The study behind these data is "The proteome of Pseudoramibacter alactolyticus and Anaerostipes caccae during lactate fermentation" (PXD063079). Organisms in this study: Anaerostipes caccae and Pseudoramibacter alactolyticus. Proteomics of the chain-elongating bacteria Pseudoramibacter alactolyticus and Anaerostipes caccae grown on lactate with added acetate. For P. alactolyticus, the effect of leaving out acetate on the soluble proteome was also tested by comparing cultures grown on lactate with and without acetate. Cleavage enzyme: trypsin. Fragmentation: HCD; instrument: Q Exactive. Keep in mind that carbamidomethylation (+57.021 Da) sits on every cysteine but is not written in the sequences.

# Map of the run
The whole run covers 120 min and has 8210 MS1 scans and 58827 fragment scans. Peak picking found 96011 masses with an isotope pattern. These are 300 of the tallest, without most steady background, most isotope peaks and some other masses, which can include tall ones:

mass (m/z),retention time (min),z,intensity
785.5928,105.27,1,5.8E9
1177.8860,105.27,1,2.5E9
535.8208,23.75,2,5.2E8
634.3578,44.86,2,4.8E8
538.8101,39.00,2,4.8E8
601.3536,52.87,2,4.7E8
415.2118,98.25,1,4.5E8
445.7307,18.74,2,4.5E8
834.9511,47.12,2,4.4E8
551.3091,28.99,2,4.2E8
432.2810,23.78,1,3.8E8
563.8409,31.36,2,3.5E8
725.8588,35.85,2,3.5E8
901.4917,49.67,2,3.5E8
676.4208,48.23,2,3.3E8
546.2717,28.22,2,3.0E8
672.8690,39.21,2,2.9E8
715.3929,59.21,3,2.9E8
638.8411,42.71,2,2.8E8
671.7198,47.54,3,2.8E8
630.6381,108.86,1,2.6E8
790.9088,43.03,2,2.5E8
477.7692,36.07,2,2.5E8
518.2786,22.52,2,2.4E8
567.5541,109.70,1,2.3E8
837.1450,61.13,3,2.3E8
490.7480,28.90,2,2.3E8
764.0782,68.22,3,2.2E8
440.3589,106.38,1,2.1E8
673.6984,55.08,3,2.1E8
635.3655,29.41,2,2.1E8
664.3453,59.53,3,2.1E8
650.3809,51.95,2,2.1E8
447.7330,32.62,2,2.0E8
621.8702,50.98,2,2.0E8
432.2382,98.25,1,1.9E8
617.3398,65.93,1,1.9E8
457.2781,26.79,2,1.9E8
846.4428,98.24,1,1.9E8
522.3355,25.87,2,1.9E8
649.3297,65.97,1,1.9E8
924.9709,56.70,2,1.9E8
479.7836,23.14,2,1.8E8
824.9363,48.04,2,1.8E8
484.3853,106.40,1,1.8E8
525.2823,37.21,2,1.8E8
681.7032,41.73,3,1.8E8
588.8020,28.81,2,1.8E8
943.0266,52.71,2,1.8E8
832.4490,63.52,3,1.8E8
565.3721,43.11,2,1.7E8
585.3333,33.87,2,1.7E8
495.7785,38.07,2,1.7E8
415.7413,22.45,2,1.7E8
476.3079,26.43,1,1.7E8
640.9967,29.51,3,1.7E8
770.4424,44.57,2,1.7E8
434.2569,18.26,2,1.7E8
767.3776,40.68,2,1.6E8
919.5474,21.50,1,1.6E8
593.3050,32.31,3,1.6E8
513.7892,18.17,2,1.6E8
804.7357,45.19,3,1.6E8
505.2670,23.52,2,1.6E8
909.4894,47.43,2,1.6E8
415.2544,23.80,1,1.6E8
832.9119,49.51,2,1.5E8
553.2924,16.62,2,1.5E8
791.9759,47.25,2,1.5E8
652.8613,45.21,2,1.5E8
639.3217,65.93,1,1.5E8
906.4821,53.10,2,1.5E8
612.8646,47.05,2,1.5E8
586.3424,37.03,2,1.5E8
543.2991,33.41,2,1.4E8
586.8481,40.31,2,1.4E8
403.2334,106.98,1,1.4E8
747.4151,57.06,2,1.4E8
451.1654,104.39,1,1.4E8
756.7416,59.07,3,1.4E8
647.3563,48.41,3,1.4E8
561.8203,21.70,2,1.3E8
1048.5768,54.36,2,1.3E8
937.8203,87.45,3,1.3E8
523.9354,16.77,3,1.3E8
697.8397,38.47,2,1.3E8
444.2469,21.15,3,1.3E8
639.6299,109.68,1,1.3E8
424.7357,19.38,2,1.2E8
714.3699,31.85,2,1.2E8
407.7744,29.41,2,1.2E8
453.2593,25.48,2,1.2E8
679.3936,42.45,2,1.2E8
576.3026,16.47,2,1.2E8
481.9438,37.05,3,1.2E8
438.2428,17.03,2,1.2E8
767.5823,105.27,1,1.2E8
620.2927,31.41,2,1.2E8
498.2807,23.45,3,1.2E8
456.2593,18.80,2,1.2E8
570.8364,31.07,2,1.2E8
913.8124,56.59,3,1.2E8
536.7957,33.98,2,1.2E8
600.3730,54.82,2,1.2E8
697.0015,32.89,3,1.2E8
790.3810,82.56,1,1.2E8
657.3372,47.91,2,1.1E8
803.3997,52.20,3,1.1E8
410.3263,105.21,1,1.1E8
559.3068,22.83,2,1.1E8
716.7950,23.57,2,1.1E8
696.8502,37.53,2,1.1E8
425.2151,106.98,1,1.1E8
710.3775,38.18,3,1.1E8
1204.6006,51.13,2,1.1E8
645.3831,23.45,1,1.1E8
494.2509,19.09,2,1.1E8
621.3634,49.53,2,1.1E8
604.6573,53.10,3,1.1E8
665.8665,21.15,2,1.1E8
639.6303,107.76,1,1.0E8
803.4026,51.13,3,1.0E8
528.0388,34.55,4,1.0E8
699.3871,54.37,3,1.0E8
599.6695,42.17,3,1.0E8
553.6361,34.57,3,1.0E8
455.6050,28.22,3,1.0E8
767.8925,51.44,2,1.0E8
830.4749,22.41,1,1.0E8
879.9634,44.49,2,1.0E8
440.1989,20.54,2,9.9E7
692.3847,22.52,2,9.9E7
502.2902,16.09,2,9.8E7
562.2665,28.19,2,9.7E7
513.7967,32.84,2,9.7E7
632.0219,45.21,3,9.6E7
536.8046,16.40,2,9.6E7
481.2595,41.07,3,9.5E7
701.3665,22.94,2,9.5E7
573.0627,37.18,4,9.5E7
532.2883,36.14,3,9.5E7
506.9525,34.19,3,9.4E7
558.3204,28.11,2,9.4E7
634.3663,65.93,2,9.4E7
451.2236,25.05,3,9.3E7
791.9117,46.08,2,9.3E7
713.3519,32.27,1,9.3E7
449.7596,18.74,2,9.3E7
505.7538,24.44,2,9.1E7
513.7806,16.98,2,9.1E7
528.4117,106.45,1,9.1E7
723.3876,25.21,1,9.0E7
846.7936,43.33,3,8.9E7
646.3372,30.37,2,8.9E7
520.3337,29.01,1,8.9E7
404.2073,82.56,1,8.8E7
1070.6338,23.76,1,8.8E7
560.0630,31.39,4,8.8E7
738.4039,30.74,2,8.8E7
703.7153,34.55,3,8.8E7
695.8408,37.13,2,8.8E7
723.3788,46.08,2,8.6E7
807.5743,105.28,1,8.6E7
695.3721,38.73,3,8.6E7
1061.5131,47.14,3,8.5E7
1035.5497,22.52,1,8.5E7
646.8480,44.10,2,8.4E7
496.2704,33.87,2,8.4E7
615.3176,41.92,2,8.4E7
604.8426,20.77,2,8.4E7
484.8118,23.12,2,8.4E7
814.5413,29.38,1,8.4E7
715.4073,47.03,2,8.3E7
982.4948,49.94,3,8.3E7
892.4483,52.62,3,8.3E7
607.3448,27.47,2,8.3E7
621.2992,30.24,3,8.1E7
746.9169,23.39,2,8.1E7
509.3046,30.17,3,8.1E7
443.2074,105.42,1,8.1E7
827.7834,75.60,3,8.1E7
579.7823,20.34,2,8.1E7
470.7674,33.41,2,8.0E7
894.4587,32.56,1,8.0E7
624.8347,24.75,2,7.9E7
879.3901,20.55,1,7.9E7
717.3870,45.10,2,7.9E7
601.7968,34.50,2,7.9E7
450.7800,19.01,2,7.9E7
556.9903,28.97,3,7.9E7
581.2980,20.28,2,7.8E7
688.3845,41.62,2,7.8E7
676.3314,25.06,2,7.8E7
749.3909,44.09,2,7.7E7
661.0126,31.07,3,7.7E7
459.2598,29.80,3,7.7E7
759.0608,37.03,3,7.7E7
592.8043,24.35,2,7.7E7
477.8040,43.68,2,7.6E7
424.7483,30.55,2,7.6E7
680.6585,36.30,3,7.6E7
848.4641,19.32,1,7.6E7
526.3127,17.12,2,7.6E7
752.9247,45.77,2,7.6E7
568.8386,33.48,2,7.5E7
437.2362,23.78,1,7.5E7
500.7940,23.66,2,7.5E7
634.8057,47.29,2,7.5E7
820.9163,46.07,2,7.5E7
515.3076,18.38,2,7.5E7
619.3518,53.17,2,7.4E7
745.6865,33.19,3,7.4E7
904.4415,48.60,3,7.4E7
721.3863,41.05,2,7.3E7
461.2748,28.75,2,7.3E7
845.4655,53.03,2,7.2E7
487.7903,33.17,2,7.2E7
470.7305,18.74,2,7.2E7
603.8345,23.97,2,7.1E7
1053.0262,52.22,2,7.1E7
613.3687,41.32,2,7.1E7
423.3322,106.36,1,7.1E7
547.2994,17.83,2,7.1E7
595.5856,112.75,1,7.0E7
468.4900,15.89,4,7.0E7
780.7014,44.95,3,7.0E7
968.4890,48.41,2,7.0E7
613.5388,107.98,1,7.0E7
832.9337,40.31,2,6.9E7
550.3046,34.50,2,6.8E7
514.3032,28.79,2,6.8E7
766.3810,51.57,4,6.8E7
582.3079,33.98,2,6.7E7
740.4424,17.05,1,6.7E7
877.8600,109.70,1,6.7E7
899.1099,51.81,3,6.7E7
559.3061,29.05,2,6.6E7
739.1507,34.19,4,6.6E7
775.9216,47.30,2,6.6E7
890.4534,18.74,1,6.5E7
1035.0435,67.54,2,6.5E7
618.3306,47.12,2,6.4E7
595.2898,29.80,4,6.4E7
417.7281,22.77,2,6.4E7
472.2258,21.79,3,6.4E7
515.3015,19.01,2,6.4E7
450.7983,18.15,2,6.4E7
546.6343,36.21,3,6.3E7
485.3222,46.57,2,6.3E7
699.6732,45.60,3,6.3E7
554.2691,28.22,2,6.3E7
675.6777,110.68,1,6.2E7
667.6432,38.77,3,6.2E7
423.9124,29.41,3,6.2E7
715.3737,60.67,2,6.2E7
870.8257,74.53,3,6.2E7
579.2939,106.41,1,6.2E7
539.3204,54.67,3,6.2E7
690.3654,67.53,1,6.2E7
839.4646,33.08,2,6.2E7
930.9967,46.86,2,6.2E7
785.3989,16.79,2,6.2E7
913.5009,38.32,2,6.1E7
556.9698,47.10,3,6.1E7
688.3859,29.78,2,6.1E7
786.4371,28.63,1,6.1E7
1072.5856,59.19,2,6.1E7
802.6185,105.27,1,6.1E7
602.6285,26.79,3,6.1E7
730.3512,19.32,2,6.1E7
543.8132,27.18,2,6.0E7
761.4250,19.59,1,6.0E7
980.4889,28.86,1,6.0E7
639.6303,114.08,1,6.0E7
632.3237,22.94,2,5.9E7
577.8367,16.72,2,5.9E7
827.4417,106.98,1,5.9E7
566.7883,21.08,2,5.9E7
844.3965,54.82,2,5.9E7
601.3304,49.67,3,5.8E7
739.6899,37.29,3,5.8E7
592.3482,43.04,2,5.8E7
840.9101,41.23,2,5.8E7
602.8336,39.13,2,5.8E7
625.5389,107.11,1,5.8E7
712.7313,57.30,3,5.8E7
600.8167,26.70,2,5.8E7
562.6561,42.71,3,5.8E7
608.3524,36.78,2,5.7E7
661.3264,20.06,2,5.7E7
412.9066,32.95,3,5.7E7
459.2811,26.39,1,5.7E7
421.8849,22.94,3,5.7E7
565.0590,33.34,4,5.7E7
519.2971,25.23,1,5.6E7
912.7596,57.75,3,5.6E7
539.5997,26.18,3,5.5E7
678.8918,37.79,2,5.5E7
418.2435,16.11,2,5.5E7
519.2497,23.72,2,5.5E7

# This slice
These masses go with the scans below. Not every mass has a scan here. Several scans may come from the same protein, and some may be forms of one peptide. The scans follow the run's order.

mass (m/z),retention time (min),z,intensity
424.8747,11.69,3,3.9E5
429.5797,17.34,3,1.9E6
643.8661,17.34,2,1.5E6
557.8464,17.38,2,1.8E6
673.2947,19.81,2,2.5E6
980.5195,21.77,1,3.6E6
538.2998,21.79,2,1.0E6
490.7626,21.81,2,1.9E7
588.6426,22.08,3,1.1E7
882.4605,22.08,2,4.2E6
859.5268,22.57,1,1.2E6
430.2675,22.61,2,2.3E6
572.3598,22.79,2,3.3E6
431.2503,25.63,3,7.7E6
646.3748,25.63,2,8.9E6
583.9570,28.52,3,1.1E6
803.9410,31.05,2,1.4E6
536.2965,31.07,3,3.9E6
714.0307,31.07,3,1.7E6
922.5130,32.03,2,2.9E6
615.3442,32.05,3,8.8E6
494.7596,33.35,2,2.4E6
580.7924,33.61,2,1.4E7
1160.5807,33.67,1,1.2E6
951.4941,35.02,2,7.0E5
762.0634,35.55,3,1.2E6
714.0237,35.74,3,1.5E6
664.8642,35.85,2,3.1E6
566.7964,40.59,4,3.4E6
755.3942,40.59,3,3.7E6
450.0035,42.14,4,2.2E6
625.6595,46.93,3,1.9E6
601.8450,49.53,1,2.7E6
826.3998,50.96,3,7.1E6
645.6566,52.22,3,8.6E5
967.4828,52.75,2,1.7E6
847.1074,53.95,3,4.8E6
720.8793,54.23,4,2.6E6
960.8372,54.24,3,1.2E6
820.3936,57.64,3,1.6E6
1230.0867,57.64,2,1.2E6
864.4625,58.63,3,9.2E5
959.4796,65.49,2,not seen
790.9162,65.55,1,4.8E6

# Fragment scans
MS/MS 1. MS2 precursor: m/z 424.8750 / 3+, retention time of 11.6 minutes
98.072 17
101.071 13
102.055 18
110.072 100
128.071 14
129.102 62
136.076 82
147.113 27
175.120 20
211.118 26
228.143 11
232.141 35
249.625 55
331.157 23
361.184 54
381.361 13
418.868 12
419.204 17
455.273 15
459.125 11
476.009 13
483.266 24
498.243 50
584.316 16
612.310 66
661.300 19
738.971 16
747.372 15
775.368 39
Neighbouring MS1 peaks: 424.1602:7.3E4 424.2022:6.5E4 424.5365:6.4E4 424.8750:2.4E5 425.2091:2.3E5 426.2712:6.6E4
Fragment ions: 175.120: y1; 232.141: y2; 361.184: y3; 498.243: y4; 249.625: y4²⁺; 661.300: y5; 331.157: y5²⁺; 228.143: b2; 483.266: b5; 612.310: b6; 775.368: b7; 211.118: b2-NH3; 455.273: a5; 584.316: a6; 418.868: precursor-H2O³⁺; 419.204: precursor-NH3³⁺; 102.055: immonium E; 110.072: immonium H; 136.076: immonium Y
Candidate: ARPSAEYHEGR
Posterior probability: 99%
From: Glutamate dehydrogenase (ANACAC_03049, B0MHT7, Anaerostipes caccae)

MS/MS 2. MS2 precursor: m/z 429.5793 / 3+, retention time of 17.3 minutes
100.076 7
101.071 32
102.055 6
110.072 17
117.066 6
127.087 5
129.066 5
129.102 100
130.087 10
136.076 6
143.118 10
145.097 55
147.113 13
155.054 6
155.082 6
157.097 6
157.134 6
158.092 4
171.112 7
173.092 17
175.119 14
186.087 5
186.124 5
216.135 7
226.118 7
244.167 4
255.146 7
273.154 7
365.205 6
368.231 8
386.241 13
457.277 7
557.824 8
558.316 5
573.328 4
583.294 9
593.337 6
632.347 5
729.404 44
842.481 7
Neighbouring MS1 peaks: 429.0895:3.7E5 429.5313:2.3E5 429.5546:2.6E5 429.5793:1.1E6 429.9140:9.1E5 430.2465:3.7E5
Fragment ions: 147.113: y1; 632.347: y5; 729.404: y6; 365.205: y6²⁺; 842.481: y7; 557.824: y10²⁺; 593.337: y11²⁺; 173.092: b2; 558.316: b6; 129.102: y1-H2O; 130.087: y1-NH3; 155.082: b2-H2O; 145.097: a2; 255.146: int GSK-H2O; 273.154: int GSK; 386.241: int GSKL; 583.294: int PGWNK
Candidate: TAGSKLPGWNKK
Posterior probability: 99%
From: Repeat protein (ANACAC_01693, B0MDQ0, Anaerostipes caccae)

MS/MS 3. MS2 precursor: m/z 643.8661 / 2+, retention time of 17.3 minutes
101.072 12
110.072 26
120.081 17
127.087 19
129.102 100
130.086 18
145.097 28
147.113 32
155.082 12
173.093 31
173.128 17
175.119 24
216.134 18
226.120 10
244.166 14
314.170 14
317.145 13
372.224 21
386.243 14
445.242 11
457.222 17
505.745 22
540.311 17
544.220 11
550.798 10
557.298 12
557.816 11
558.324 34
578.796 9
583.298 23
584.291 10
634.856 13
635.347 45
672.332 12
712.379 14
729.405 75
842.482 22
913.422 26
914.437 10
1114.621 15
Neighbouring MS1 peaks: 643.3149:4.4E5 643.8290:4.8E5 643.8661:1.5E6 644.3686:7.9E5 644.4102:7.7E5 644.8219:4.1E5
Same neutral mass as scan 2, in a different charge state and at about the same time. Recurring here: scan 2's b2, b6, y1, y6, y7 and y10²⁺.
Fragment ions: 147.113: y1; 729.405: y6; 842.482: y7; 1114.621: y10; 557.816: y10²⁺; 173.093: b2; 317.145: b4; 445.242: b5; 558.324: b6; 129.102: y1-H2O; 130.086: y1-NH3; 372.224: y3-NH3; 712.379: y6-NH3; 155.082: b2-H2O; 540.311: b6-H2O; 145.097: a2; 634.856: precursor-H2O²⁺; 635.347: precursor-NH3²⁺; 216.134: int SK; 583.298: int PGWNK
Candidate: TAGSKLPGWNKK
Posterior probability: 90%
From: Repeat protein (ANACAC_01693, B0MDQ0, Anaerostipes caccae)

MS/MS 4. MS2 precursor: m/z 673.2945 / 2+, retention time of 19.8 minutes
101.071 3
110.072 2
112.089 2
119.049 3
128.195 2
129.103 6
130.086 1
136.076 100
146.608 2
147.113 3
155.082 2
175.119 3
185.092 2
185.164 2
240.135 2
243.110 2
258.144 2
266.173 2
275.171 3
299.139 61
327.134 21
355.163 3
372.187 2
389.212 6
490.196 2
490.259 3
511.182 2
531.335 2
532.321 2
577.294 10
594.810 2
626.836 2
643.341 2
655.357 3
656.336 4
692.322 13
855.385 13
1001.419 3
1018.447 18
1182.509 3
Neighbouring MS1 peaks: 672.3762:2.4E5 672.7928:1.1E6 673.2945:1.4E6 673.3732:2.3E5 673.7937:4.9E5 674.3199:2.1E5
Fragment ions: 147.113: y1; 275.171: y2; 389.212: y3; 490.259: y4; 577.294: y5; 692.322: y6; 855.385: y7; 1018.447: y8; 327.134: b2; 490.196: b3; 129.103: y1-H2O; 130.086: y1-NH3; 258.144: y2-NH3; 372.187: y3-NH3; 1001.419: y8-NH3; 299.139: a2; 243.110: int NQ; 101.071: immonium Q; 136.076: immonium Y
Candidate: YYYYDSTNQK with an M+1 precursor
Posterior probability: 99%
From: Repeat protein (ANACAC_01693, B0MDQ0, Anaerostipes caccae)

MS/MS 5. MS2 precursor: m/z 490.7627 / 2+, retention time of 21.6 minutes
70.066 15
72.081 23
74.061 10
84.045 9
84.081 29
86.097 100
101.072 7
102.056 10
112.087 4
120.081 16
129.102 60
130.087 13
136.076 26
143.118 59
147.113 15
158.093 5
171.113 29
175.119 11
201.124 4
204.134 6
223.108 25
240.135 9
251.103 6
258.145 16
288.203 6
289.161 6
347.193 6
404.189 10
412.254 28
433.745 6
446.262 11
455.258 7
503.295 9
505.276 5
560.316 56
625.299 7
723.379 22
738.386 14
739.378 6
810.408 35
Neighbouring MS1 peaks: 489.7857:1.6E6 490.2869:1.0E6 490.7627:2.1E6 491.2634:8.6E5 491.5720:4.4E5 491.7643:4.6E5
Fragment ions: 175.119: y1; 503.295: y5; 560.316: y6; 723.379: y7; 810.408: y8; 171.113: b2; 258.145: b3; 158.093: y1-NH3; 240.135: b3-H2O; 143.118: a2; 201.124: int LS; 223.108: int SY-CO; 251.103: int SY; 86.097: immonium L/I; 112.087: immonium R-NH3; 136.076: immonium Y
Candidate: GLSYGGSLAR
Posterior probability: 99%
From: Glutamate dehydrogenase (ANACAC_03049, B0MHT7, Anaerostipes caccae)

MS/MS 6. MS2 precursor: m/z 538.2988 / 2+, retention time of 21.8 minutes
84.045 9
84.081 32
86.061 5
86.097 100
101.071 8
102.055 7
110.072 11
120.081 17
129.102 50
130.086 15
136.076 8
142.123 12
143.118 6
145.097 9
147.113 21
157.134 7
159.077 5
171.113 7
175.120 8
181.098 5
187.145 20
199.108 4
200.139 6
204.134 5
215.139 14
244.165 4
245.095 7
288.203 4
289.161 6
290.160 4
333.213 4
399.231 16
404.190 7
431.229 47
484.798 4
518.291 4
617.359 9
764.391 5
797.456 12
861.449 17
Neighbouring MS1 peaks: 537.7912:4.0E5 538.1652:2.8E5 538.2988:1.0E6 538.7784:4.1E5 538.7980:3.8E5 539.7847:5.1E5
Fragment ions: 147.113: y1; 333.213: y3; 518.291: y5; 617.359: y6; 764.391: y7; 861.449: y8; 431.229: y8²⁺; 215.139: b2; 129.102: y1-H2O; 130.086: y1-NH3; 399.231: y8-CH4SO²⁺; 187.145: a2; 159.077: int AS; 171.113: int TP-CO; 181.098: int TP-H2O; 199.108: int TP; 245.095: int PM[Oxidation]; 84.081: immonium K-NH3; 86.097: immonium L/I
Candidate: ITPM[Oxidation]VNASVK
Posterior probability: 90%
From: Repeat protein (ANACAC_01693, B0MDQ0, Anaerostipes caccae)

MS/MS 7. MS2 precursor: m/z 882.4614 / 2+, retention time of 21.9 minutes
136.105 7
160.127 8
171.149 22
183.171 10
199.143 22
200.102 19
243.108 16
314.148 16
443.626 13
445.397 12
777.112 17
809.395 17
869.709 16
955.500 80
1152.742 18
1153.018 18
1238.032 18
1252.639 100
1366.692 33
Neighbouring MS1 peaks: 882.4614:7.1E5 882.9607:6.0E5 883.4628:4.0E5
Fragment ions: 955.500: y8; 1252.639: y11; 1366.692: y12; 199.143: b2; 809.395: b15²⁺; 171.149: a2; 200.102: int AQ; 243.108: int QN; 314.148: int AQN
Candidate: VVAQNPAEPEFHQAVK
Posterior probability: 90%
From: Glutamate dehydrogenase (ANACAC_03049, B0MHT7, Anaerostipes caccae)

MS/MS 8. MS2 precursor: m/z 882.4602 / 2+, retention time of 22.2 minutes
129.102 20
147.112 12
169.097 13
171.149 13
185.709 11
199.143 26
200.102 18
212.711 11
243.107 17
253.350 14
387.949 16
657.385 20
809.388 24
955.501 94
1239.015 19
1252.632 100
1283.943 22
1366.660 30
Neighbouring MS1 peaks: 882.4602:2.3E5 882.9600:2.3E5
The same precursor as scan 7 and at about the same time. Recurring here: scan 7's b2, y8 and y11.
Fragment ions: 147.112: y1; 955.501: y8; 1252.632: y11; 1366.660: y12; 199.143: b2; 129.102: y1-H2O; 171.149: a2; 169.097: int PA; 200.102: int AQ; 243.107: int QN
Candidate: VVAQNPAEPEFHQAVK
Posterior probability: 90%
From: Glutamate dehydrogenase (ANACAC_03049, B0MHT7, Anaerostipes caccae)

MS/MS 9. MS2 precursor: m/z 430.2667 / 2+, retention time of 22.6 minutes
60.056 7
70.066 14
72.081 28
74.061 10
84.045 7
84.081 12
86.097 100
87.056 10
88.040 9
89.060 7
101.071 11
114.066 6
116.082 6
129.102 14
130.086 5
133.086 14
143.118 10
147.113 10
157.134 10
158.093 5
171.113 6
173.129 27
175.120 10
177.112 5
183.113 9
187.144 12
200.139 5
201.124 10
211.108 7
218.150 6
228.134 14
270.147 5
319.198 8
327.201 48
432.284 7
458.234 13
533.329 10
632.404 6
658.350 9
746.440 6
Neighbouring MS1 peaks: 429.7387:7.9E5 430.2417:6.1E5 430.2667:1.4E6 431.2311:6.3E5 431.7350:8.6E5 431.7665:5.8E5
Fragment ions: 147.113: y1; 218.150: y2; 319.198: y3; 432.284: y4; 533.329: y5; 746.440: y7; 228.134: b2; 327.201: b3; 129.102: y1-H2O; 130.086: y1-NH3; 201.124: y2-NH3; 211.108: b2-NH3; 200.139: a2; 72.081: immonium V; 74.061: immonium T; 84.081: immonium K-NH3; 86.097: immonium L/I; 87.056: immonium N
Candidate: LNVTLTAK
Posterior probability: 99%
From: Repeat protein (ANACAC_01693, B0MDQ0, Anaerostipes caccae)

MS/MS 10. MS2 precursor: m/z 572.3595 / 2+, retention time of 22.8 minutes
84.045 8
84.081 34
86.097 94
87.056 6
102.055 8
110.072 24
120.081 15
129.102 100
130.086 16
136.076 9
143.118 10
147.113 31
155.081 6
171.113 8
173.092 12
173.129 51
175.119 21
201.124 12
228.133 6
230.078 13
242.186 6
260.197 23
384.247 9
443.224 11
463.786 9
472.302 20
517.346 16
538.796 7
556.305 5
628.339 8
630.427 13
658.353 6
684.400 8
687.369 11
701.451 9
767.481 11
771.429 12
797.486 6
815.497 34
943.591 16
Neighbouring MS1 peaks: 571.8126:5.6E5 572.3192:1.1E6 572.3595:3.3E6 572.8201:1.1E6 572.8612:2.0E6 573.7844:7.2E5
Fragment ions: 147.113: y1; 260.197: y2; 701.451: y6; 815.497: y7; 943.591: y8; 472.302: y8²⁺; 201.124: b2; 658.353: b6; 771.429: b7; 129.102: y1-H2O; 130.086: y1-NH3; 242.186: y2-H2O; 797.486: y7-H2O; 463.786: y8-NH3²⁺; 173.129: a2; 228.133: int NL; 443.224: int NTNL; 84.081: immonium K-NH3; 86.097: immonium L/I; 87.056: immonium N
Candidate: SLKNTNLILK
Posterior probability: 99%
From: Repeat protein (ANACAC_01693, B0MDQ0, Anaerostipes caccae)

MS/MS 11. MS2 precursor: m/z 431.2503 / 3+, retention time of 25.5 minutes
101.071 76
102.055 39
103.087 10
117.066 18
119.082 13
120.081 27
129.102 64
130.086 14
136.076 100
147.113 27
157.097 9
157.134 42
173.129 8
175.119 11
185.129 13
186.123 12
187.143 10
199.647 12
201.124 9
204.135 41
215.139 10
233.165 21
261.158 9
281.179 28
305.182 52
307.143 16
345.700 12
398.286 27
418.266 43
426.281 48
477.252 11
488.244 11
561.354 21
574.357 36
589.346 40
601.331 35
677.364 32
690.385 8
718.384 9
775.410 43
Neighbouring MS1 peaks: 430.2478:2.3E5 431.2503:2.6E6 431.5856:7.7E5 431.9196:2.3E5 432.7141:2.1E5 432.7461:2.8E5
Fragment ions: 147.113: y1; 204.135: y2; 305.182: y3; 418.266: y4; 574.357: y6; 426.281: b4; 589.346: b5; 718.384: b6; 775.410: b7; 129.102: y1-H2O; 130.086: y1-NH3; 186.123: y2-H2O; 201.124: y4-NH3²⁺; 398.286: a4; 561.354: a5; 157.097: int GV; 187.143: int LT-CO; 215.139: int LT; 102.055: immonium E; 136.076: immonium Y
Candidate: IRGVYEGVLTGK
Posterior probability: 99%
From: Glutamate dehydrogenase (ANACAC_03049, B0MHT7, Anaerostipes caccae)

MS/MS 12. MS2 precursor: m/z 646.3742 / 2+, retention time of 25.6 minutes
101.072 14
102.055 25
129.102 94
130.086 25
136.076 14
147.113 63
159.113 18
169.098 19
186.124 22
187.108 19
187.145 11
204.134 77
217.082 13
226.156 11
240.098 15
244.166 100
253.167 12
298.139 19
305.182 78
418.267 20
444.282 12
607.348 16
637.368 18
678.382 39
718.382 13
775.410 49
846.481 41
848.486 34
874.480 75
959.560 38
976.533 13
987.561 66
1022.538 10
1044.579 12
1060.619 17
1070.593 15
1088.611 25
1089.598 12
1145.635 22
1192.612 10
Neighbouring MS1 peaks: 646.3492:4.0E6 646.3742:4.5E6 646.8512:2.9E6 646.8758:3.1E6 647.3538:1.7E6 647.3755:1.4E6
The same neutral mass as scan 11, in a different charge state and at about the same time. Recurring here: that scan's b6, b7, y1, y2, y3 and y4.
Fragment ions: 147.113: y1; 204.134: y2; 305.182: y3; 418.267: y4; 718.382: b6; 775.410: b7; 874.480: b8; 987.561: b9; 1088.611: b10; 1145.635: b11; 129.102: y1-H2O; 130.086: y1-NH3; 186.124: y2-H2O; 187.108: y2-NH3; 253.167: b2-NH3; 1070.593: b10-H2O; 846.481: a8; 1060.619: a10; 637.368: precursor-H2O²⁺; 102.055: immonium E; 136.076: immonium Y
Candidate: IRGVYEGVLTGK
Posterior probability: 99%
From: Glutamate dehydrogenase (ANACAC_03049, B0MHT7, Anaerostipes caccae)
Further peaks fit a co-eluting peptide: VSEQGIAYTVPK/2 at m/z 646.35, with 244.166: y2; 444.282: y4; 607.348: y5; 678.382: y6; 848.486: y8

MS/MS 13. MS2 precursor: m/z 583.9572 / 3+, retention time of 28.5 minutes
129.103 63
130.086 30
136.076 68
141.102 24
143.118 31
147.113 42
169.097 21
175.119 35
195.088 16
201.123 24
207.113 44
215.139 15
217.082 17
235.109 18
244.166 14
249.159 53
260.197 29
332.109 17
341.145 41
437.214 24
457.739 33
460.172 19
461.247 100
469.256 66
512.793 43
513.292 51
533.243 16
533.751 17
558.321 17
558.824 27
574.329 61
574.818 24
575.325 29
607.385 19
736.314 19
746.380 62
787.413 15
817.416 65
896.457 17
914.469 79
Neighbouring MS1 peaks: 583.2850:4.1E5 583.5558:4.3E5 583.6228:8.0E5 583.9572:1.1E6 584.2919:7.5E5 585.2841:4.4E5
Fragment ions: 175.119: y1; 461.247: y5; 574.329: y6; 746.380: y8; 817.416: y9; 914.469: y10; 457.739: y10²⁺; 736.314: b7; 896.457: y10-H2O; 249.159: a2; 141.102: int PA-CO; 169.097: int PA; 217.082: int DT; 332.109: int DTD; 341.145: int PAGD; 136.076: immonium Y
Candidate: YIGADTDVPAGDIGTGAR with an M+1 precursor
Posterior probability: 90%
From: Glutamate dehydrogenase (ANACAC_03049, B0MHT7, Anaerostipes caccae)

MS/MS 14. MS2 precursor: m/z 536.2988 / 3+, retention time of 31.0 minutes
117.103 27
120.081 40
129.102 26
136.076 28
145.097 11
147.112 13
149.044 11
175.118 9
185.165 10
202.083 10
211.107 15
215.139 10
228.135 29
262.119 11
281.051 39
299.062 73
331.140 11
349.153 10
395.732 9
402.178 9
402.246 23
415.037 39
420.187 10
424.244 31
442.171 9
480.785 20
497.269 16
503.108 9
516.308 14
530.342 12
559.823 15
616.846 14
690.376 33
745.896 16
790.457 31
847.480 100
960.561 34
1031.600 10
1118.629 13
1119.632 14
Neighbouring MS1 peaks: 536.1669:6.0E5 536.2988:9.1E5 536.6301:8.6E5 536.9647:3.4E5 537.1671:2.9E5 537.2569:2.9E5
Fragment ions: 175.118: y1; 402.246: y4; 530.342: y5; 790.457: y7; 395.732: y7²⁺; 847.480: y8; 424.244: y8²⁺; 960.561: y9; 480.785: y9²⁺; 1031.600: y10; 516.308: y10²⁺; 1118.629: y11; 559.823: y11²⁺; 616.846: y12²⁺; 690.376: y13²⁺; 228.135: b2; 745.896: y14-NH3²⁺; 211.107: b2-NH3; 202.083: int NS; 262.119: int FN; 331.140: int FNS-H2O; 349.153: int FNS; 420.187: int FNSA; 120.081: immonium F; 136.076: immonium Y; 1119.632: y11 M+1
Candidate: VQFNSAIGPYKGGLR
Posterior probability: 99%
From: Glutamate dehydrogenase (ANACAC_03049, B0MHT7, Anaerostipes caccae)

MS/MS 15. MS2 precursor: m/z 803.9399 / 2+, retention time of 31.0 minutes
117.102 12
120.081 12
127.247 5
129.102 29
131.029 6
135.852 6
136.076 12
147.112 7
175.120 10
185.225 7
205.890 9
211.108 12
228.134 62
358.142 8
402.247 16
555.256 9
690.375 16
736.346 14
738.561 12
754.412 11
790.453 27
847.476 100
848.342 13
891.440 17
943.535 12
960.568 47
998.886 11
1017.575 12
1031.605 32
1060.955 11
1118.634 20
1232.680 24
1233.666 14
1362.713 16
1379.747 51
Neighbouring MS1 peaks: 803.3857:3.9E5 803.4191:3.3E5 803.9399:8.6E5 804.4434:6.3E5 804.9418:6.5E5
The same neutral mass as scan 14, in a different charge state and at about the same time. Shared peaks include scan 14's y1, y4, y7, y8, y9, y10, y11 and y13²⁺.
Fragment ions: 175.120: y1; 402.247: y4; 790.453: y7; 847.476: y8; 960.568: y9; 1031.605: y10; 1118.634: y11; 1232.680: y12; 1379.747: y13; 690.375: y13²⁺; 754.412: y14²⁺; 228.134: b2; 943.535: y9-NH3; 1362.713: y13-NH3; 211.108: b2-NH3; 120.081: immonium F; 136.076: immonium Y
Candidate: VQFNSAIGPYKGGLR
Posterior probability: 99%
From: Glutamate dehydrogenase (ANACAC_03049, B0MHT7, Anaerostipes caccae)

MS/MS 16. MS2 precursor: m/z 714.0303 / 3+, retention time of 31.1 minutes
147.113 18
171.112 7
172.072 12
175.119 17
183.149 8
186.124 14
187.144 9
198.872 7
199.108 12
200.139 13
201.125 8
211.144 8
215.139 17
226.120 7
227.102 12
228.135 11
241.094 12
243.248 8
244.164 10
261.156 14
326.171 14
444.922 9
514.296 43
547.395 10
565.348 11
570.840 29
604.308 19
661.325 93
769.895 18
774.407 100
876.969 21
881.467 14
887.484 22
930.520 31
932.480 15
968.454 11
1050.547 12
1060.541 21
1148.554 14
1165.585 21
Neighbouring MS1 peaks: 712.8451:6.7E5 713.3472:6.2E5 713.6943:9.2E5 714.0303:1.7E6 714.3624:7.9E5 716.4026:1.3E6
Fragment ions: 175.119: y1; 604.308: y5; 661.325: y6; 774.407: y7; 887.484: y8; 1050.547: y9; 1165.585: y10; 769.895: y14²⁺; 876.969: y16²⁺; 172.072: b2; 1148.554: y10-NH3; 932.480: y17-NH3²⁺; 241.094: b3-H2O; 171.112: int LG; 186.124: int GK; 187.144: int TL-CO; 215.139: int TL
Candidate: NGSQTLTSGKDYILGNESVR with an M+1 precursor
Posterior probability: 99%
From: Repeat protein (ANACAC_01693, B0MDQ0, Anaerostipes caccae)

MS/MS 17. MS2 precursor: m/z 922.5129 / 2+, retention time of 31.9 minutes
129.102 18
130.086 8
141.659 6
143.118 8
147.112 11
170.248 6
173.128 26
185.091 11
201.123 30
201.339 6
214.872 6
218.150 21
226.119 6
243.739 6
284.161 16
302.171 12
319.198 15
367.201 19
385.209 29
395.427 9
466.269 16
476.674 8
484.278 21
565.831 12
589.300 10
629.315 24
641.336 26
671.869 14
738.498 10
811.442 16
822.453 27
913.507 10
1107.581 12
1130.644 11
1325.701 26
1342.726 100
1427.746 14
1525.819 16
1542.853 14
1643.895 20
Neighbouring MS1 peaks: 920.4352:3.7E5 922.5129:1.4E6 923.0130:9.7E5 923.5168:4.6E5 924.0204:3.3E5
Compared with scan 9, this peptide measures about 984.49 Da heavier. The peaks in common include scan 9's y1, y2 and y3.
Fragment ions: 147.112: y1; 218.150: y2; 319.198: y3; 1130.644: y10; 565.831: y10²⁺; 1342.726: y12; 671.869: y12²⁺; 1542.853: y14; 1643.895: y15; 822.453: y15²⁺; 201.123: b2; 302.171: b3; 1525.819: b14; 129.102: y1-H2O; 130.086: y1-NH3; 1325.701: y12-NH3; 284.161: b3-H2O; 385.209: b4-H2O; 484.278: b5-H2O; 173.128: a2; 913.507: precursor-H2O²⁺
Candidate: TVTTVPDDRLNVTLTAK
Posterior probability: 90%
From: Repeat protein (ANACAC_01693, B0MDQ0, Anaerostipes caccae)

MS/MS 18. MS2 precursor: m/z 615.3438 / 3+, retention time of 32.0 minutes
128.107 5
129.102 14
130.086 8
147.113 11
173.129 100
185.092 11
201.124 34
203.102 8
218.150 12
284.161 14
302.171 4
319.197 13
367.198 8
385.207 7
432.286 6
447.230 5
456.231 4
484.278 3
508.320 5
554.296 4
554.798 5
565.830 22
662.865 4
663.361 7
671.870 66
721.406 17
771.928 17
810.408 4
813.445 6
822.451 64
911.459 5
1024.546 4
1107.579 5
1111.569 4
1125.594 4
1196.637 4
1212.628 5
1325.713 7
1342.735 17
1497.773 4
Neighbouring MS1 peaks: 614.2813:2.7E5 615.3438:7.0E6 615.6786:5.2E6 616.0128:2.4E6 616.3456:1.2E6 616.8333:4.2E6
Same neutral mass as scan 17, in a different charge state and at about the same time. Recurring here: that scan's b3, y1, y2, y3, y10²⁺, y12, y12²⁺ and y15²⁺.
Fragment ions: 147.113: y1; 218.150: y2; 319.197: y3; 432.286: y4; 508.320: y9²⁺; 565.830: y10²⁺; 1342.735: y12; 671.870: y12²⁺; 721.406: y13²⁺; 771.928: y14²⁺; 822.451: y15²⁺; 201.124: b2; 302.171: b3; 1212.628: b11; 129.102: y1-H2O; 130.086: y1-NH3; 1325.713: y12-NH3; 662.865: y12-H2O²⁺; 663.361: y12-NH3²⁺; 813.445: y15-H2O²⁺; 284.161: b3-H2O; 385.207: b4-H2O; 484.278: b5-H2O; 173.129: a2; 185.092: int TT-H2O; 203.102: int TT
Candidate: TVTTVPDDRLNVTLTAK
Posterior probability: 99%
From: Repeat protein (ANACAC_01693, B0MDQ0, Anaerostipes caccae)

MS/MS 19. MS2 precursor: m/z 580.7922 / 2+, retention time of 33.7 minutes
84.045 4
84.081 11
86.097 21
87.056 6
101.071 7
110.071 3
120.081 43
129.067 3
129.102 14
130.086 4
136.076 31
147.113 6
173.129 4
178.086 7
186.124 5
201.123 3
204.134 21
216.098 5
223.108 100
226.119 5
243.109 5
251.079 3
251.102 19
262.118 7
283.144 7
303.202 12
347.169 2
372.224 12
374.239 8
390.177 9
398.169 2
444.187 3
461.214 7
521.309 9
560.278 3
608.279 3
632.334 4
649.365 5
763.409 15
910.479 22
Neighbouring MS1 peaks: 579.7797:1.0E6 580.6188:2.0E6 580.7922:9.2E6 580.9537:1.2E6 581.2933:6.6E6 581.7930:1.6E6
Fragment ions: 147.113: y1; 204.134: y2; 303.202: y3; 374.239: y4; 521.309: y5; 649.365: y6; 763.409: y7; 910.479: y8; 251.102: b2; 398.169: b3; 129.102: y1-H2O; 130.086: y1-NH3; 186.124: y2-H2O; 632.334: y6-NH3; 223.108: a2; 243.109: int NQ; 262.118: int FN; 347.169: int QFA; 390.177: int FNQ; 461.214: int NQFA; 84.045: immonium Q-NH3; 84.081: immonium K-NH3; 87.056: immonium N; 101.071: immonium Q; 120.081: immonium F; 136.076: immonium Y
Candidate: SYFNQFAVGK
Posterior probability: 99%
From: Repeat protein (ANACAC_01693, B0MDQ0, Anaerostipes caccae)

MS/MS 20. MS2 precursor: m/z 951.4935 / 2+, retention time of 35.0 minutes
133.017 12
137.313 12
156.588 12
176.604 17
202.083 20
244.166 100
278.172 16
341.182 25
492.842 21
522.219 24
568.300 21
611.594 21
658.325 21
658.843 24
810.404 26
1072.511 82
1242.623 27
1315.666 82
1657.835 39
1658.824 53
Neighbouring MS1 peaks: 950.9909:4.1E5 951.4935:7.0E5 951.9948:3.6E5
Fragment ions: 244.166: y2; 1315.666: y14; 658.325: y14²⁺; 202.083: b2; 1657.835: b18; 341.182: y3-H2O; 568.300: b6-H2O
Candidate: NSLTGLPIGGGKGGADFDPK with an M+1 precursor
Posterior probability: 60%
Runners-up: other (40%)
From: Glutamate dehydrogenase (ANACAC_03049, B0MHT7, Anaerostipes caccae), if the peptide is right

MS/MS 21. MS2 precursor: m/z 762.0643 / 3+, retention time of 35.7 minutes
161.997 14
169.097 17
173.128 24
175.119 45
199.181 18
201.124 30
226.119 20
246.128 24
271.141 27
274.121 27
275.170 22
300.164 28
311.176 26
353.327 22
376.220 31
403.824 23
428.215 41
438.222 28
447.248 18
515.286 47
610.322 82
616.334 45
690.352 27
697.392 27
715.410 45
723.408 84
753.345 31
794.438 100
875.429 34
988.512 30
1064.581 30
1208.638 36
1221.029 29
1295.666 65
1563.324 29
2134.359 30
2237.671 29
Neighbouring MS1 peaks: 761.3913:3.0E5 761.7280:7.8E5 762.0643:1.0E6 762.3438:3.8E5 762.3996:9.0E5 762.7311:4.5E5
Fragment ions: 275.170: y2; 376.220: y3; 447.248: y4; 610.322: y5; 723.408: y6; 794.438: y7; 1064.581: y10; 1208.638: y12; 1295.666: y13; 201.124: b2; 515.286: b5; 616.334: b6; 715.410: b7; 875.429: b8; 438.222: b8²⁺; 988.512: b9; 697.392: b7-H2O; 173.128: a2; 246.128: int CI-CO; 271.141: int GNV; 274.121: int CI
Candidate: SLKDATVCISGSGNVAIYATQK with an M+1 precursor
Posterior probability: 99%
From: Glutamate dehydrogenase (ANACAC_03049, B0MHT7, Anaerostipes caccae)

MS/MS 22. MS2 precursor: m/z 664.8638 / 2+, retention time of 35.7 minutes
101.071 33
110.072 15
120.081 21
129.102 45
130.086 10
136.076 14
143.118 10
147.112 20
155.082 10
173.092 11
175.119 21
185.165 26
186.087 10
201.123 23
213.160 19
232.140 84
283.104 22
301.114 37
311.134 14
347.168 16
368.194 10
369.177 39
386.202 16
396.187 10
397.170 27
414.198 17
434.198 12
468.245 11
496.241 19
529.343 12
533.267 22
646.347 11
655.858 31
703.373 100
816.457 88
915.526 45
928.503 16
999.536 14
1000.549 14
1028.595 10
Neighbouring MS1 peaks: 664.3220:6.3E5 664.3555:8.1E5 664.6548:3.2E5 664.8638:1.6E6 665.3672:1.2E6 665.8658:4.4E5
Fragment ions: 175.119: y1; 232.140: y2; 347.168: y3; 434.198: y4; 533.267: y5; 646.347: y6; 703.373: y7; 816.457: y8; 915.526: y9; 186.087: b2; 301.114: b3; 414.198: b4; 283.104: b3-H2O; 396.187: b4-H2O; 397.170: b4-NH3; 496.241: b5-NH3; 101.071: a1; 386.202: a4; 655.858: precursor-H2O²⁺; 185.165: int IV-CO; 213.160: int IV
Candidate: QGDIVIGIVSN[Deamidated]GR
Posterior probability: 99%
From: Repeat protein (ANACAC_01693, B0MDQ0, Anaerostipes caccae)

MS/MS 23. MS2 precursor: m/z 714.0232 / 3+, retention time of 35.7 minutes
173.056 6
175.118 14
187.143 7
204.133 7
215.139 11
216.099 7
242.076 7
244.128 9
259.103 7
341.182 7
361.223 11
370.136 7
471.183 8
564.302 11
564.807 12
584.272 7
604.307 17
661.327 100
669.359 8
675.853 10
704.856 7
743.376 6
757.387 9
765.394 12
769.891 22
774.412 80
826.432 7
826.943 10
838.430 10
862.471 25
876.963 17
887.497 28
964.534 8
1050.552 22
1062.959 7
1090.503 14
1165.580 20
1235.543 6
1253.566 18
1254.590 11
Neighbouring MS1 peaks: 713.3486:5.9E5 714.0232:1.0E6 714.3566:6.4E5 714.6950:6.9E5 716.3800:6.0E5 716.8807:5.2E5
Fragment ions: 175.118: y1; 361.223: y3; 604.307: y5; 661.327: y6; 774.412: y7; 887.497: y8; 1050.552: y9; 1165.580: y10; 675.853: y12²⁺; 769.891: y14²⁺; 826.432: y15²⁺; 876.963: y16²⁺; 173.056: b2; 1090.503: b11; 1253.566: b12; 757.387: y7-NH3; 242.076: b3-H2O; 370.136: b4-H2O; 471.183: b5-H2O; 584.272: b6-H2O; 1235.543: b12-H2O; 187.143: int TL-CO; 215.139: int TL; 216.099: int SQ; 244.128: int KD
Candidate: N[Deamidated]GSQTLTSGKDYILGNESVR
Posterior probability: 98%
From: Repeat protein (ANACAC_01693, B0MDQ0, Anaerostipes caccae)

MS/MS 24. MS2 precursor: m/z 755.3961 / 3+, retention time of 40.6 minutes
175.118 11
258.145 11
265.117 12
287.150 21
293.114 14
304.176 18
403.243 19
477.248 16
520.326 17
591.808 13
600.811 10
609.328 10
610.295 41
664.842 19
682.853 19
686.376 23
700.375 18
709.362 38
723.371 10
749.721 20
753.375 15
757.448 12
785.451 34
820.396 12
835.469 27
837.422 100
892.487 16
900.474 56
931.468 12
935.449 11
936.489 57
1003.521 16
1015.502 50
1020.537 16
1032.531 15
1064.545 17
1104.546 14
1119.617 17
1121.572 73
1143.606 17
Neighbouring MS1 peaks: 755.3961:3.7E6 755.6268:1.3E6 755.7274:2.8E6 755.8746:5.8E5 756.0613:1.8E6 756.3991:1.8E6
Fragment ions: 175.118: y1; 610.295: y5; 709.362: y6; 837.422: y7; 936.489: y8; 1064.545: y9; 1121.572: y10; 682.853: y12²⁺; 931.468: y16²⁺; 304.176: b2; 403.243: b3; 686.376: b5; 785.451: b6; 900.474: b7; 1015.502: b8; 1143.606: b9; 600.811: b10²⁺; 664.842: b11²⁺; 820.396: y7-NH3; 1104.546: y10-NH3; 287.150: b2-NH3; 591.808: b10-H2O²⁺; 757.448: a6; 749.721: precursor-NH3³⁺
Candidate: FRVPWVDDKGQVQVNTGYR
Posterior probability: 99%
From: Glutamate dehydrogenase (ANACAC_03049, B0MHT7, Anaerostipes caccae)

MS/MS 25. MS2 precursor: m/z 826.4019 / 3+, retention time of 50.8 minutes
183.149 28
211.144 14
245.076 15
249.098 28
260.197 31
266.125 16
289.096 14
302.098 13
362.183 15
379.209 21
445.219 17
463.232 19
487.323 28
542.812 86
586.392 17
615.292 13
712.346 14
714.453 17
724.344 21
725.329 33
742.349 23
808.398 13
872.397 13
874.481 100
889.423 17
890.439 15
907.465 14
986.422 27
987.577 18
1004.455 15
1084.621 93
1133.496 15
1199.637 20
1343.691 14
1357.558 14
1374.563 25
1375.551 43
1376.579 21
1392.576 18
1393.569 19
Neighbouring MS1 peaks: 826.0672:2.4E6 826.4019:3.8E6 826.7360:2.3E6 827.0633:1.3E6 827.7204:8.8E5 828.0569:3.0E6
Fragment ions: 260.197: y2; 487.323: y4; 586.392: y5; 714.453: y6; 874.481: y7; 987.577: y8; 1084.621: y9; 542.812: y9²⁺; 1199.637: y10; 1343.691: y12; 266.125: b2; 379.209: b3; 742.349: b6; 889.423: b7; 445.219: b7²⁺; 1004.455: b8; 1133.496: b9; 1392.576: b12; 249.098: b2-NH3; 362.183: b3-NH3; 463.232: b4-NH3; 724.344: b6-H2O; 725.329: b6-NH3; 872.397: b7-NH3; 986.422: b8-H2O; 1374.563: b12-H2O; 1375.551: b12-NH3; 183.149: int PI-CO; 211.144: int PI; 245.076: int DE; 289.096: int CQ; 302.098: int DEG; 712.346: int PICQVN; 1393.569: b12 M+1
Candidate: QHLTFDFDEGSDPICQVNIIK with an M+1 precursor
Posterior probability: 99%
From: Repeat protein (ANACAC_01693, B0MDQ0, Anaerostipes caccae)

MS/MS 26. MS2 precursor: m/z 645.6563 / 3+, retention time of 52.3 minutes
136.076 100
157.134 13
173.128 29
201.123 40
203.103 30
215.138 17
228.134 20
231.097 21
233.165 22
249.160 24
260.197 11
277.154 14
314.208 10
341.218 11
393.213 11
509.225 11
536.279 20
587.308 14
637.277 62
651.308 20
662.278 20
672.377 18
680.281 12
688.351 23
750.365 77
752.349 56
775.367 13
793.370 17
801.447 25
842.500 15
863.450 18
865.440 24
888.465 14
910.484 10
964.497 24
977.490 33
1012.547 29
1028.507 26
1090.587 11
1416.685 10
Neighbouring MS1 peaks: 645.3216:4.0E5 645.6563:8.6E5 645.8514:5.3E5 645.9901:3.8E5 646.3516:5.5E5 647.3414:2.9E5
Fragment ions: 260.197: y2; 536.279: y4; 651.308: y5; 752.349: y6; 865.440: y7; 1028.507: y8; 231.097: b2; 680.281: b7; 793.370: b8; 688.351: y6-CH4SO; 964.497: y8-CH4SO; 662.278: b7-H2O; 775.367: b8-H2O; 203.103: a2; 136.076: immonium Y
Candidate: TEATGYGLLYLTDEM[Oxidation]LK with an M+1 precursor
Posterior probability: 99%
From: Glutamate dehydrogenase (ANACAC_03049, B0MHT7, Anaerostipes caccae)

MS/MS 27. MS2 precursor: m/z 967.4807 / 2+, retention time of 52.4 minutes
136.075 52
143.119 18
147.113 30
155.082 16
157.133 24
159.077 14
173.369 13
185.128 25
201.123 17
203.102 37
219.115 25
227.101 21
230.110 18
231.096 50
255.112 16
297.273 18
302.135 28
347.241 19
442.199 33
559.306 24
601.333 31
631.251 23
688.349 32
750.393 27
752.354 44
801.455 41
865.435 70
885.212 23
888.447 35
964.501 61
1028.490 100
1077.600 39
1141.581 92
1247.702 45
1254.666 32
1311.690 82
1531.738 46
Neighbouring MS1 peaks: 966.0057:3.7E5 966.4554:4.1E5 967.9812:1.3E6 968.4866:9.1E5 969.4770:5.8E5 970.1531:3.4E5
Fragment ions: 147.113: y1; 752.354: y6; 865.435: y7; 1028.490: y8; 1141.581: y9; 1254.666: y10; 1311.690: y11; 231.096: b2; 302.135: b3; 688.349: y6-CH4SO; 964.501: y8-CH4SO; 442.199: b5-H2O; 888.447: b9-H2O; 203.102: a2; 159.077: int TG; 136.075: immonium Y
Candidate: TEATGYGLLYLTDEM[Oxidation]LK
Posterior probability: 99%
From: Glutamate dehydrogenase (ANACAC_03049, B0MHT7, Anaerostipes caccae)

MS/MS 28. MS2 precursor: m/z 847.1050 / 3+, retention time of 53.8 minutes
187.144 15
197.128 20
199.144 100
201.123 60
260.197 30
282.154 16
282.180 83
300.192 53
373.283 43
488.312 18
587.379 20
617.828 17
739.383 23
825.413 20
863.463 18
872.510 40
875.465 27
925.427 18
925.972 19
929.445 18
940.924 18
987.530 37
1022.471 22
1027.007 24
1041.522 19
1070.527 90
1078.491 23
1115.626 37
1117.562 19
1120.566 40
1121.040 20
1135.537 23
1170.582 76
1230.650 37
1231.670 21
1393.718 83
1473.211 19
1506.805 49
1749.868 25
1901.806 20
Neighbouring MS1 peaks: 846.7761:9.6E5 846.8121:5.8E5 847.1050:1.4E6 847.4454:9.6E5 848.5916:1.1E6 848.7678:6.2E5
Fragment ions: 260.197: y2; 373.283: y3; 187.144: y3²⁺; 488.312: y4; 587.379: y5; 872.510: y8; 987.530: y9; 1115.626: y10; 1230.650: y11; 1393.718: y12; 1506.805: y13; 875.465: y15²⁺; 925.972: y16²⁺; 1027.007: y18²⁺; 1070.527: y19²⁺; 1170.582: y21²⁺; 199.144: b2; 300.192: b3; 282.180: b3-H2O; 201.123: int VT
Candidate: VVTVSDSTGWIYDKDGIDVDLLK with an M+1 precursor
Posterior probability: 99%
From: Glutamate dehydrogenase (ANACAC_03049, B0MHT7, Anaerostipes caccae)

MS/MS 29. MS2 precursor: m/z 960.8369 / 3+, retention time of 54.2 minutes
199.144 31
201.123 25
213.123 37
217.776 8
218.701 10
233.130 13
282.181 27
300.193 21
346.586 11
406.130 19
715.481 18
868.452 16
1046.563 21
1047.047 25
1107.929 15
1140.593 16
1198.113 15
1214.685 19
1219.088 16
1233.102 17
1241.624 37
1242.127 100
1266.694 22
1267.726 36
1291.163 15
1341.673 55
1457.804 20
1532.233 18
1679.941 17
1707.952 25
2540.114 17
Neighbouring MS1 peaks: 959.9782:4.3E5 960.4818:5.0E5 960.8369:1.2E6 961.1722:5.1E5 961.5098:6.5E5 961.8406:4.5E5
Fragment ions: 715.481: y6; 1214.685: y11; 1457.804: y13; 868.452: y15²⁺; 1046.563: y18²⁺; 1140.593: y20²⁺; 1198.113: y21²⁺; 1241.624: y22²⁺; 1291.163: y23²⁺; 1341.673: y24²⁺; 199.144: b2; 300.193: b3; 1233.102: y22-NH3²⁺; 282.181: b3-H2O; 201.123: int VT; 1242.127: y22²⁺ M+1
Candidate: VVTVSDSTGWIYDKDGIDVDLLKDVK
Posterior probability: 90%
From: Glutamate dehydrogenase (ANACAC_03049, B0MHT7, Anaerostipes caccae)

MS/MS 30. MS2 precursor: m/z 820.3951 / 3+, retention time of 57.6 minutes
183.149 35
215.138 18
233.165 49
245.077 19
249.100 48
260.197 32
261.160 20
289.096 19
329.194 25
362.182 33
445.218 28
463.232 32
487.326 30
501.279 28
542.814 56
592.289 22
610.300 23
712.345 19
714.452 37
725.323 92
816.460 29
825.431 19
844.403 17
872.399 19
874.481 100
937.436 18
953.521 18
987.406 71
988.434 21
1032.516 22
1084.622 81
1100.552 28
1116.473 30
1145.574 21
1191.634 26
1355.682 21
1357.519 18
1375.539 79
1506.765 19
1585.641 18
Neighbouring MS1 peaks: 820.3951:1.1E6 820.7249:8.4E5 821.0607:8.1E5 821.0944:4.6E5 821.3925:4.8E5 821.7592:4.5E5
Fragment ions: 260.197: y2; 487.326: y4; 714.452: y6; 874.481: y7; 1084.622: y9; 542.814: y9²⁺; 249.100: b2; 362.182: b3; 463.232: b4; 610.300: b5; 725.323: b6; 872.399: b7; 987.406: b8; 1116.473: b9; 1375.539: b12; 445.218: b4-H2O; 592.289: b5-H2O; 1357.519: b12-H2O; 844.403: a7; 215.138: int LT; 245.077: int DE; 289.096: int CQ; 712.345: int PICQVN
Candidate: [Gln->pyro-Glu]-QHLTFDFDEGSDPICQVNIIK
Posterior probability: 99%
From: Repeat protein (ANACAC_01693, B0MDQ0, Anaerostipes caccae)

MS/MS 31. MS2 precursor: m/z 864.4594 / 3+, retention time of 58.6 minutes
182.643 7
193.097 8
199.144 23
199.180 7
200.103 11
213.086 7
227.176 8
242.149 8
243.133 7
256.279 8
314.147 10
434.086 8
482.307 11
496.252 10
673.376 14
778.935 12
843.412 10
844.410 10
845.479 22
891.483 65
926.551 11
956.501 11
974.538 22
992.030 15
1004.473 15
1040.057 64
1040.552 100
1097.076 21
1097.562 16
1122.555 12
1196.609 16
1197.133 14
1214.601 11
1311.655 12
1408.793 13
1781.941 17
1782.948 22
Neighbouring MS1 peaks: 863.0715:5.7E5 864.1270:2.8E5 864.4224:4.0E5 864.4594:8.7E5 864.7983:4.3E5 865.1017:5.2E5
Fragment ions: 845.479: y7; 1408.793: y12; 1781.941: y15; 891.483: y15²⁺; 1040.057: y18²⁺; 1097.076: y19²⁺; 1196.609: y21²⁺; 199.144: b2; 314.147: int AQN; 1040.552: y18²⁺ M+1; 1782.948: y15 M+1
Candidate: VVAQNPAEPEFHQAVKEVLESLR with an M+1 precursor
Posterior probability: 85%
Runners-up: VVAQN[Deamidated]PAEPEFHQAVKEVLESLR (5%)
Deamidation and a 13C precursor both add about 1 Da.
From: Glutamate dehydrogenase (ANACAC_03049, B0MHT7, Anaerostipes caccae)

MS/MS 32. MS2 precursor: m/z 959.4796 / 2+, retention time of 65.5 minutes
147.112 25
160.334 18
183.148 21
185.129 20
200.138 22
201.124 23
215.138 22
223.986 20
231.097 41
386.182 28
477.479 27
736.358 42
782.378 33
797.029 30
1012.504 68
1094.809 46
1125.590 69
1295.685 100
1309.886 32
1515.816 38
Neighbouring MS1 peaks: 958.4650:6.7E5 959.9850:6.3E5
Compared with scan 27, the neutral mass is about 16.00 Da lighter. The peaks in common include scan 27's b2 and y1. Moved by the same mass: that scan's y6 to 736.358, y8 to 1012.504, y9 to 1125.590, y11 to 1295.685.
Fragment ions: 147.112: y1; 736.358: y6; 1012.504: y8; 1125.590: y9; 1295.685: y11; 231.097: b2; 215.138: int LT
Candidate: TEATGYGLLYLTDEMLK
Posterior probability: 90%
From: Glutamate dehydrogenase (ANACAC_03049, B0MHT7, Anaerostipes caccae)

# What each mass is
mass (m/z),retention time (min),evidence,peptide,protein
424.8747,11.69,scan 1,ARPSAEYHEGR,Glutamate dehydrogenase (B0MHT7)
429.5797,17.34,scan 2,TAGSKLPGWNKK,Repeat protein (B0MDQ0)
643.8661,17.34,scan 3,TAGSKLPGWNKK,Repeat protein (B0MDQ0)
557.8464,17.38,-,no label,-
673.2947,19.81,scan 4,YYYYDSTNQK with an M+1 precursor,Repeat protein (B0MDQ0)
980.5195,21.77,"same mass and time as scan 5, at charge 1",GLSYGGSLAR,Glutamate dehydrogenase (B0MHT7)
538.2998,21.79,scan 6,ITPM[Oxidation]VNASVK,Repeat protein (B0MDQ0)
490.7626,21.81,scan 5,GLSYGGSLAR,Glutamate dehydrogenase (B0MHT7)
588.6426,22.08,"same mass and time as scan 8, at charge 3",VVAQNPAEPEFHQAVK,Glutamate dehydrogenase (B0MHT7)
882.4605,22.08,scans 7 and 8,VVAQNPAEPEFHQAVK,Glutamate dehydrogenase (B0MHT7)
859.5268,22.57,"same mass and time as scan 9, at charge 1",LNVTLTAK,Repeat protein (B0MDQ0)
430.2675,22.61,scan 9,LNVTLTAK,Repeat protein (B0MDQ0)
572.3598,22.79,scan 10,SLKNTNLILK,Repeat protein (B0MDQ0)
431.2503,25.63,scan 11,IRGVYEGVLTGK,Glutamate dehydrogenase (B0MHT7)
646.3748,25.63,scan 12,IRGVYEGVLTGK,Glutamate dehydrogenase (B0MHT7)
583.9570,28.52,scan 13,YIGADTDVPAGDIGTGAR with an M+1 precursor,Glutamate dehydrogenase (B0MHT7)
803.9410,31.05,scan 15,VQFNSAIGPYKGGLR,Glutamate dehydrogenase (B0MHT7)
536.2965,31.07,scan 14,VQFNSAIGPYKGGLR,Glutamate dehydrogenase (B0MHT7)
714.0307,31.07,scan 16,NGSQTLTSGKDYILGNESVR with an M+1 precursor,Repeat protein (B0MDQ0)
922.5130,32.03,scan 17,TVTTVPDDRLNVTLTAK,Repeat protein (B0MDQ0)
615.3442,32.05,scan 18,TVTTVPDDRLNVTLTAK,Repeat protein (B0MDQ0)
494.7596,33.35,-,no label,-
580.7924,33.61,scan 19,SYFNQFAVGK,Repeat protein (B0MDQ0)
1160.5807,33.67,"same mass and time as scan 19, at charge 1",SYFNQFAVGK,Repeat protein (B0MDQ0)
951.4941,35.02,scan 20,NSLTGLPIGGGKGGADFDPK with an M+1 precursor (uncertain),"Glutamate dehydrogenase (B0MHT7), if the peptide is right"
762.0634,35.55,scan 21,SLKDATVCISGSGNVAIYATQK with an M+1 precursor,Glutamate dehydrogenase (B0MHT7)
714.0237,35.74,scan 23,N[Deamidated]GSQTLTSGKDYILGNESVR,Repeat protein (B0MDQ0)
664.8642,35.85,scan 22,QGDIVIGIVSN[Deamidated]GR,Repeat protein (B0MDQ0)
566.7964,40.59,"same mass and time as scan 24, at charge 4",FRVPWVDDKGQVQVNTGYR,Glutamate dehydrogenase (B0MHT7)
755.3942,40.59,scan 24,FRVPWVDDKGQVQVNTGYR,Glutamate dehydrogenase (B0MHT7)
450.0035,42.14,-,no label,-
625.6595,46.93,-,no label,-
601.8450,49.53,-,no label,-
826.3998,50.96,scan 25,QHLTFDFDEGSDPICQVNIIK with an M+1 precursor,Repeat protein (B0MDQ0)
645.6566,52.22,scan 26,TEATGYGLLYLTDEM[Oxidation]LK with an M+1 precursor,Glutamate dehydrogenase (B0MHT7)
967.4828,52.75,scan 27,TEATGYGLLYLTDEM[Oxidation]LK,Glutamate dehydrogenase (B0MHT7)
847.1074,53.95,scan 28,VVTVSDSTGWIYDKDGIDVDLLK with an M+1 precursor,Glutamate dehydrogenase (B0MHT7)
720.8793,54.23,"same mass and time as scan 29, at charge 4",VVTVSDSTGWIYDKDGIDVDLLKDVK,Glutamate dehydrogenase (B0MHT7)
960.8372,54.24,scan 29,VVTVSDSTGWIYDKDGIDVDLLKDVK,Glutamate dehydrogenase (B0MHT7)
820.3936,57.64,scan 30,[Gln->pyro-Glu]-QHLTFDFDEGSDPICQVNIIK,Repeat protein (B0MDQ0)
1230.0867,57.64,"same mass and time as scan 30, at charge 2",[Gln->pyro-Glu]-QHLTFDFDEGSDPICQVNIIK,Repeat protein (B0MDQ0)
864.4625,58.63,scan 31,VVAQNPAEPEFHQAVKEVLESLR with an M+1 precursor,Glutamate dehydrogenase (B0MHT7)
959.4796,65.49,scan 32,TEATGYGLLYLTDEMLK,Glutamate dehydrogenase (B0MHT7)
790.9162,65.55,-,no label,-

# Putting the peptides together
- Scans 1, 5, 7, 8, 11, 12, 13, 14, 15, 21, 24, 26, 27, 28, 29, 31 and 32: 12 peptides of Glutamate dehydrogenase (ANACAC_03049, B0MHT7, Anaerostipes caccae). These scans cover residues 32-54, 82-115, 176-193, 205-243, 248-269, 277-302 and 315-325 of its 465 residues. Scan 20 may belong here too.
- Scans 2, 3, 4, 6, 9, 10, 16, 17, 18, 19, 22, 23, 25 and 30: 10 peptides of Repeat protein (ANACAC_01693, B0MDQ0, Anaerostipes caccae). These scans cover residues 273-282, 292-304, 311-330, 334-374, 388-399, 420-436 and 519-528 of its 542 residues.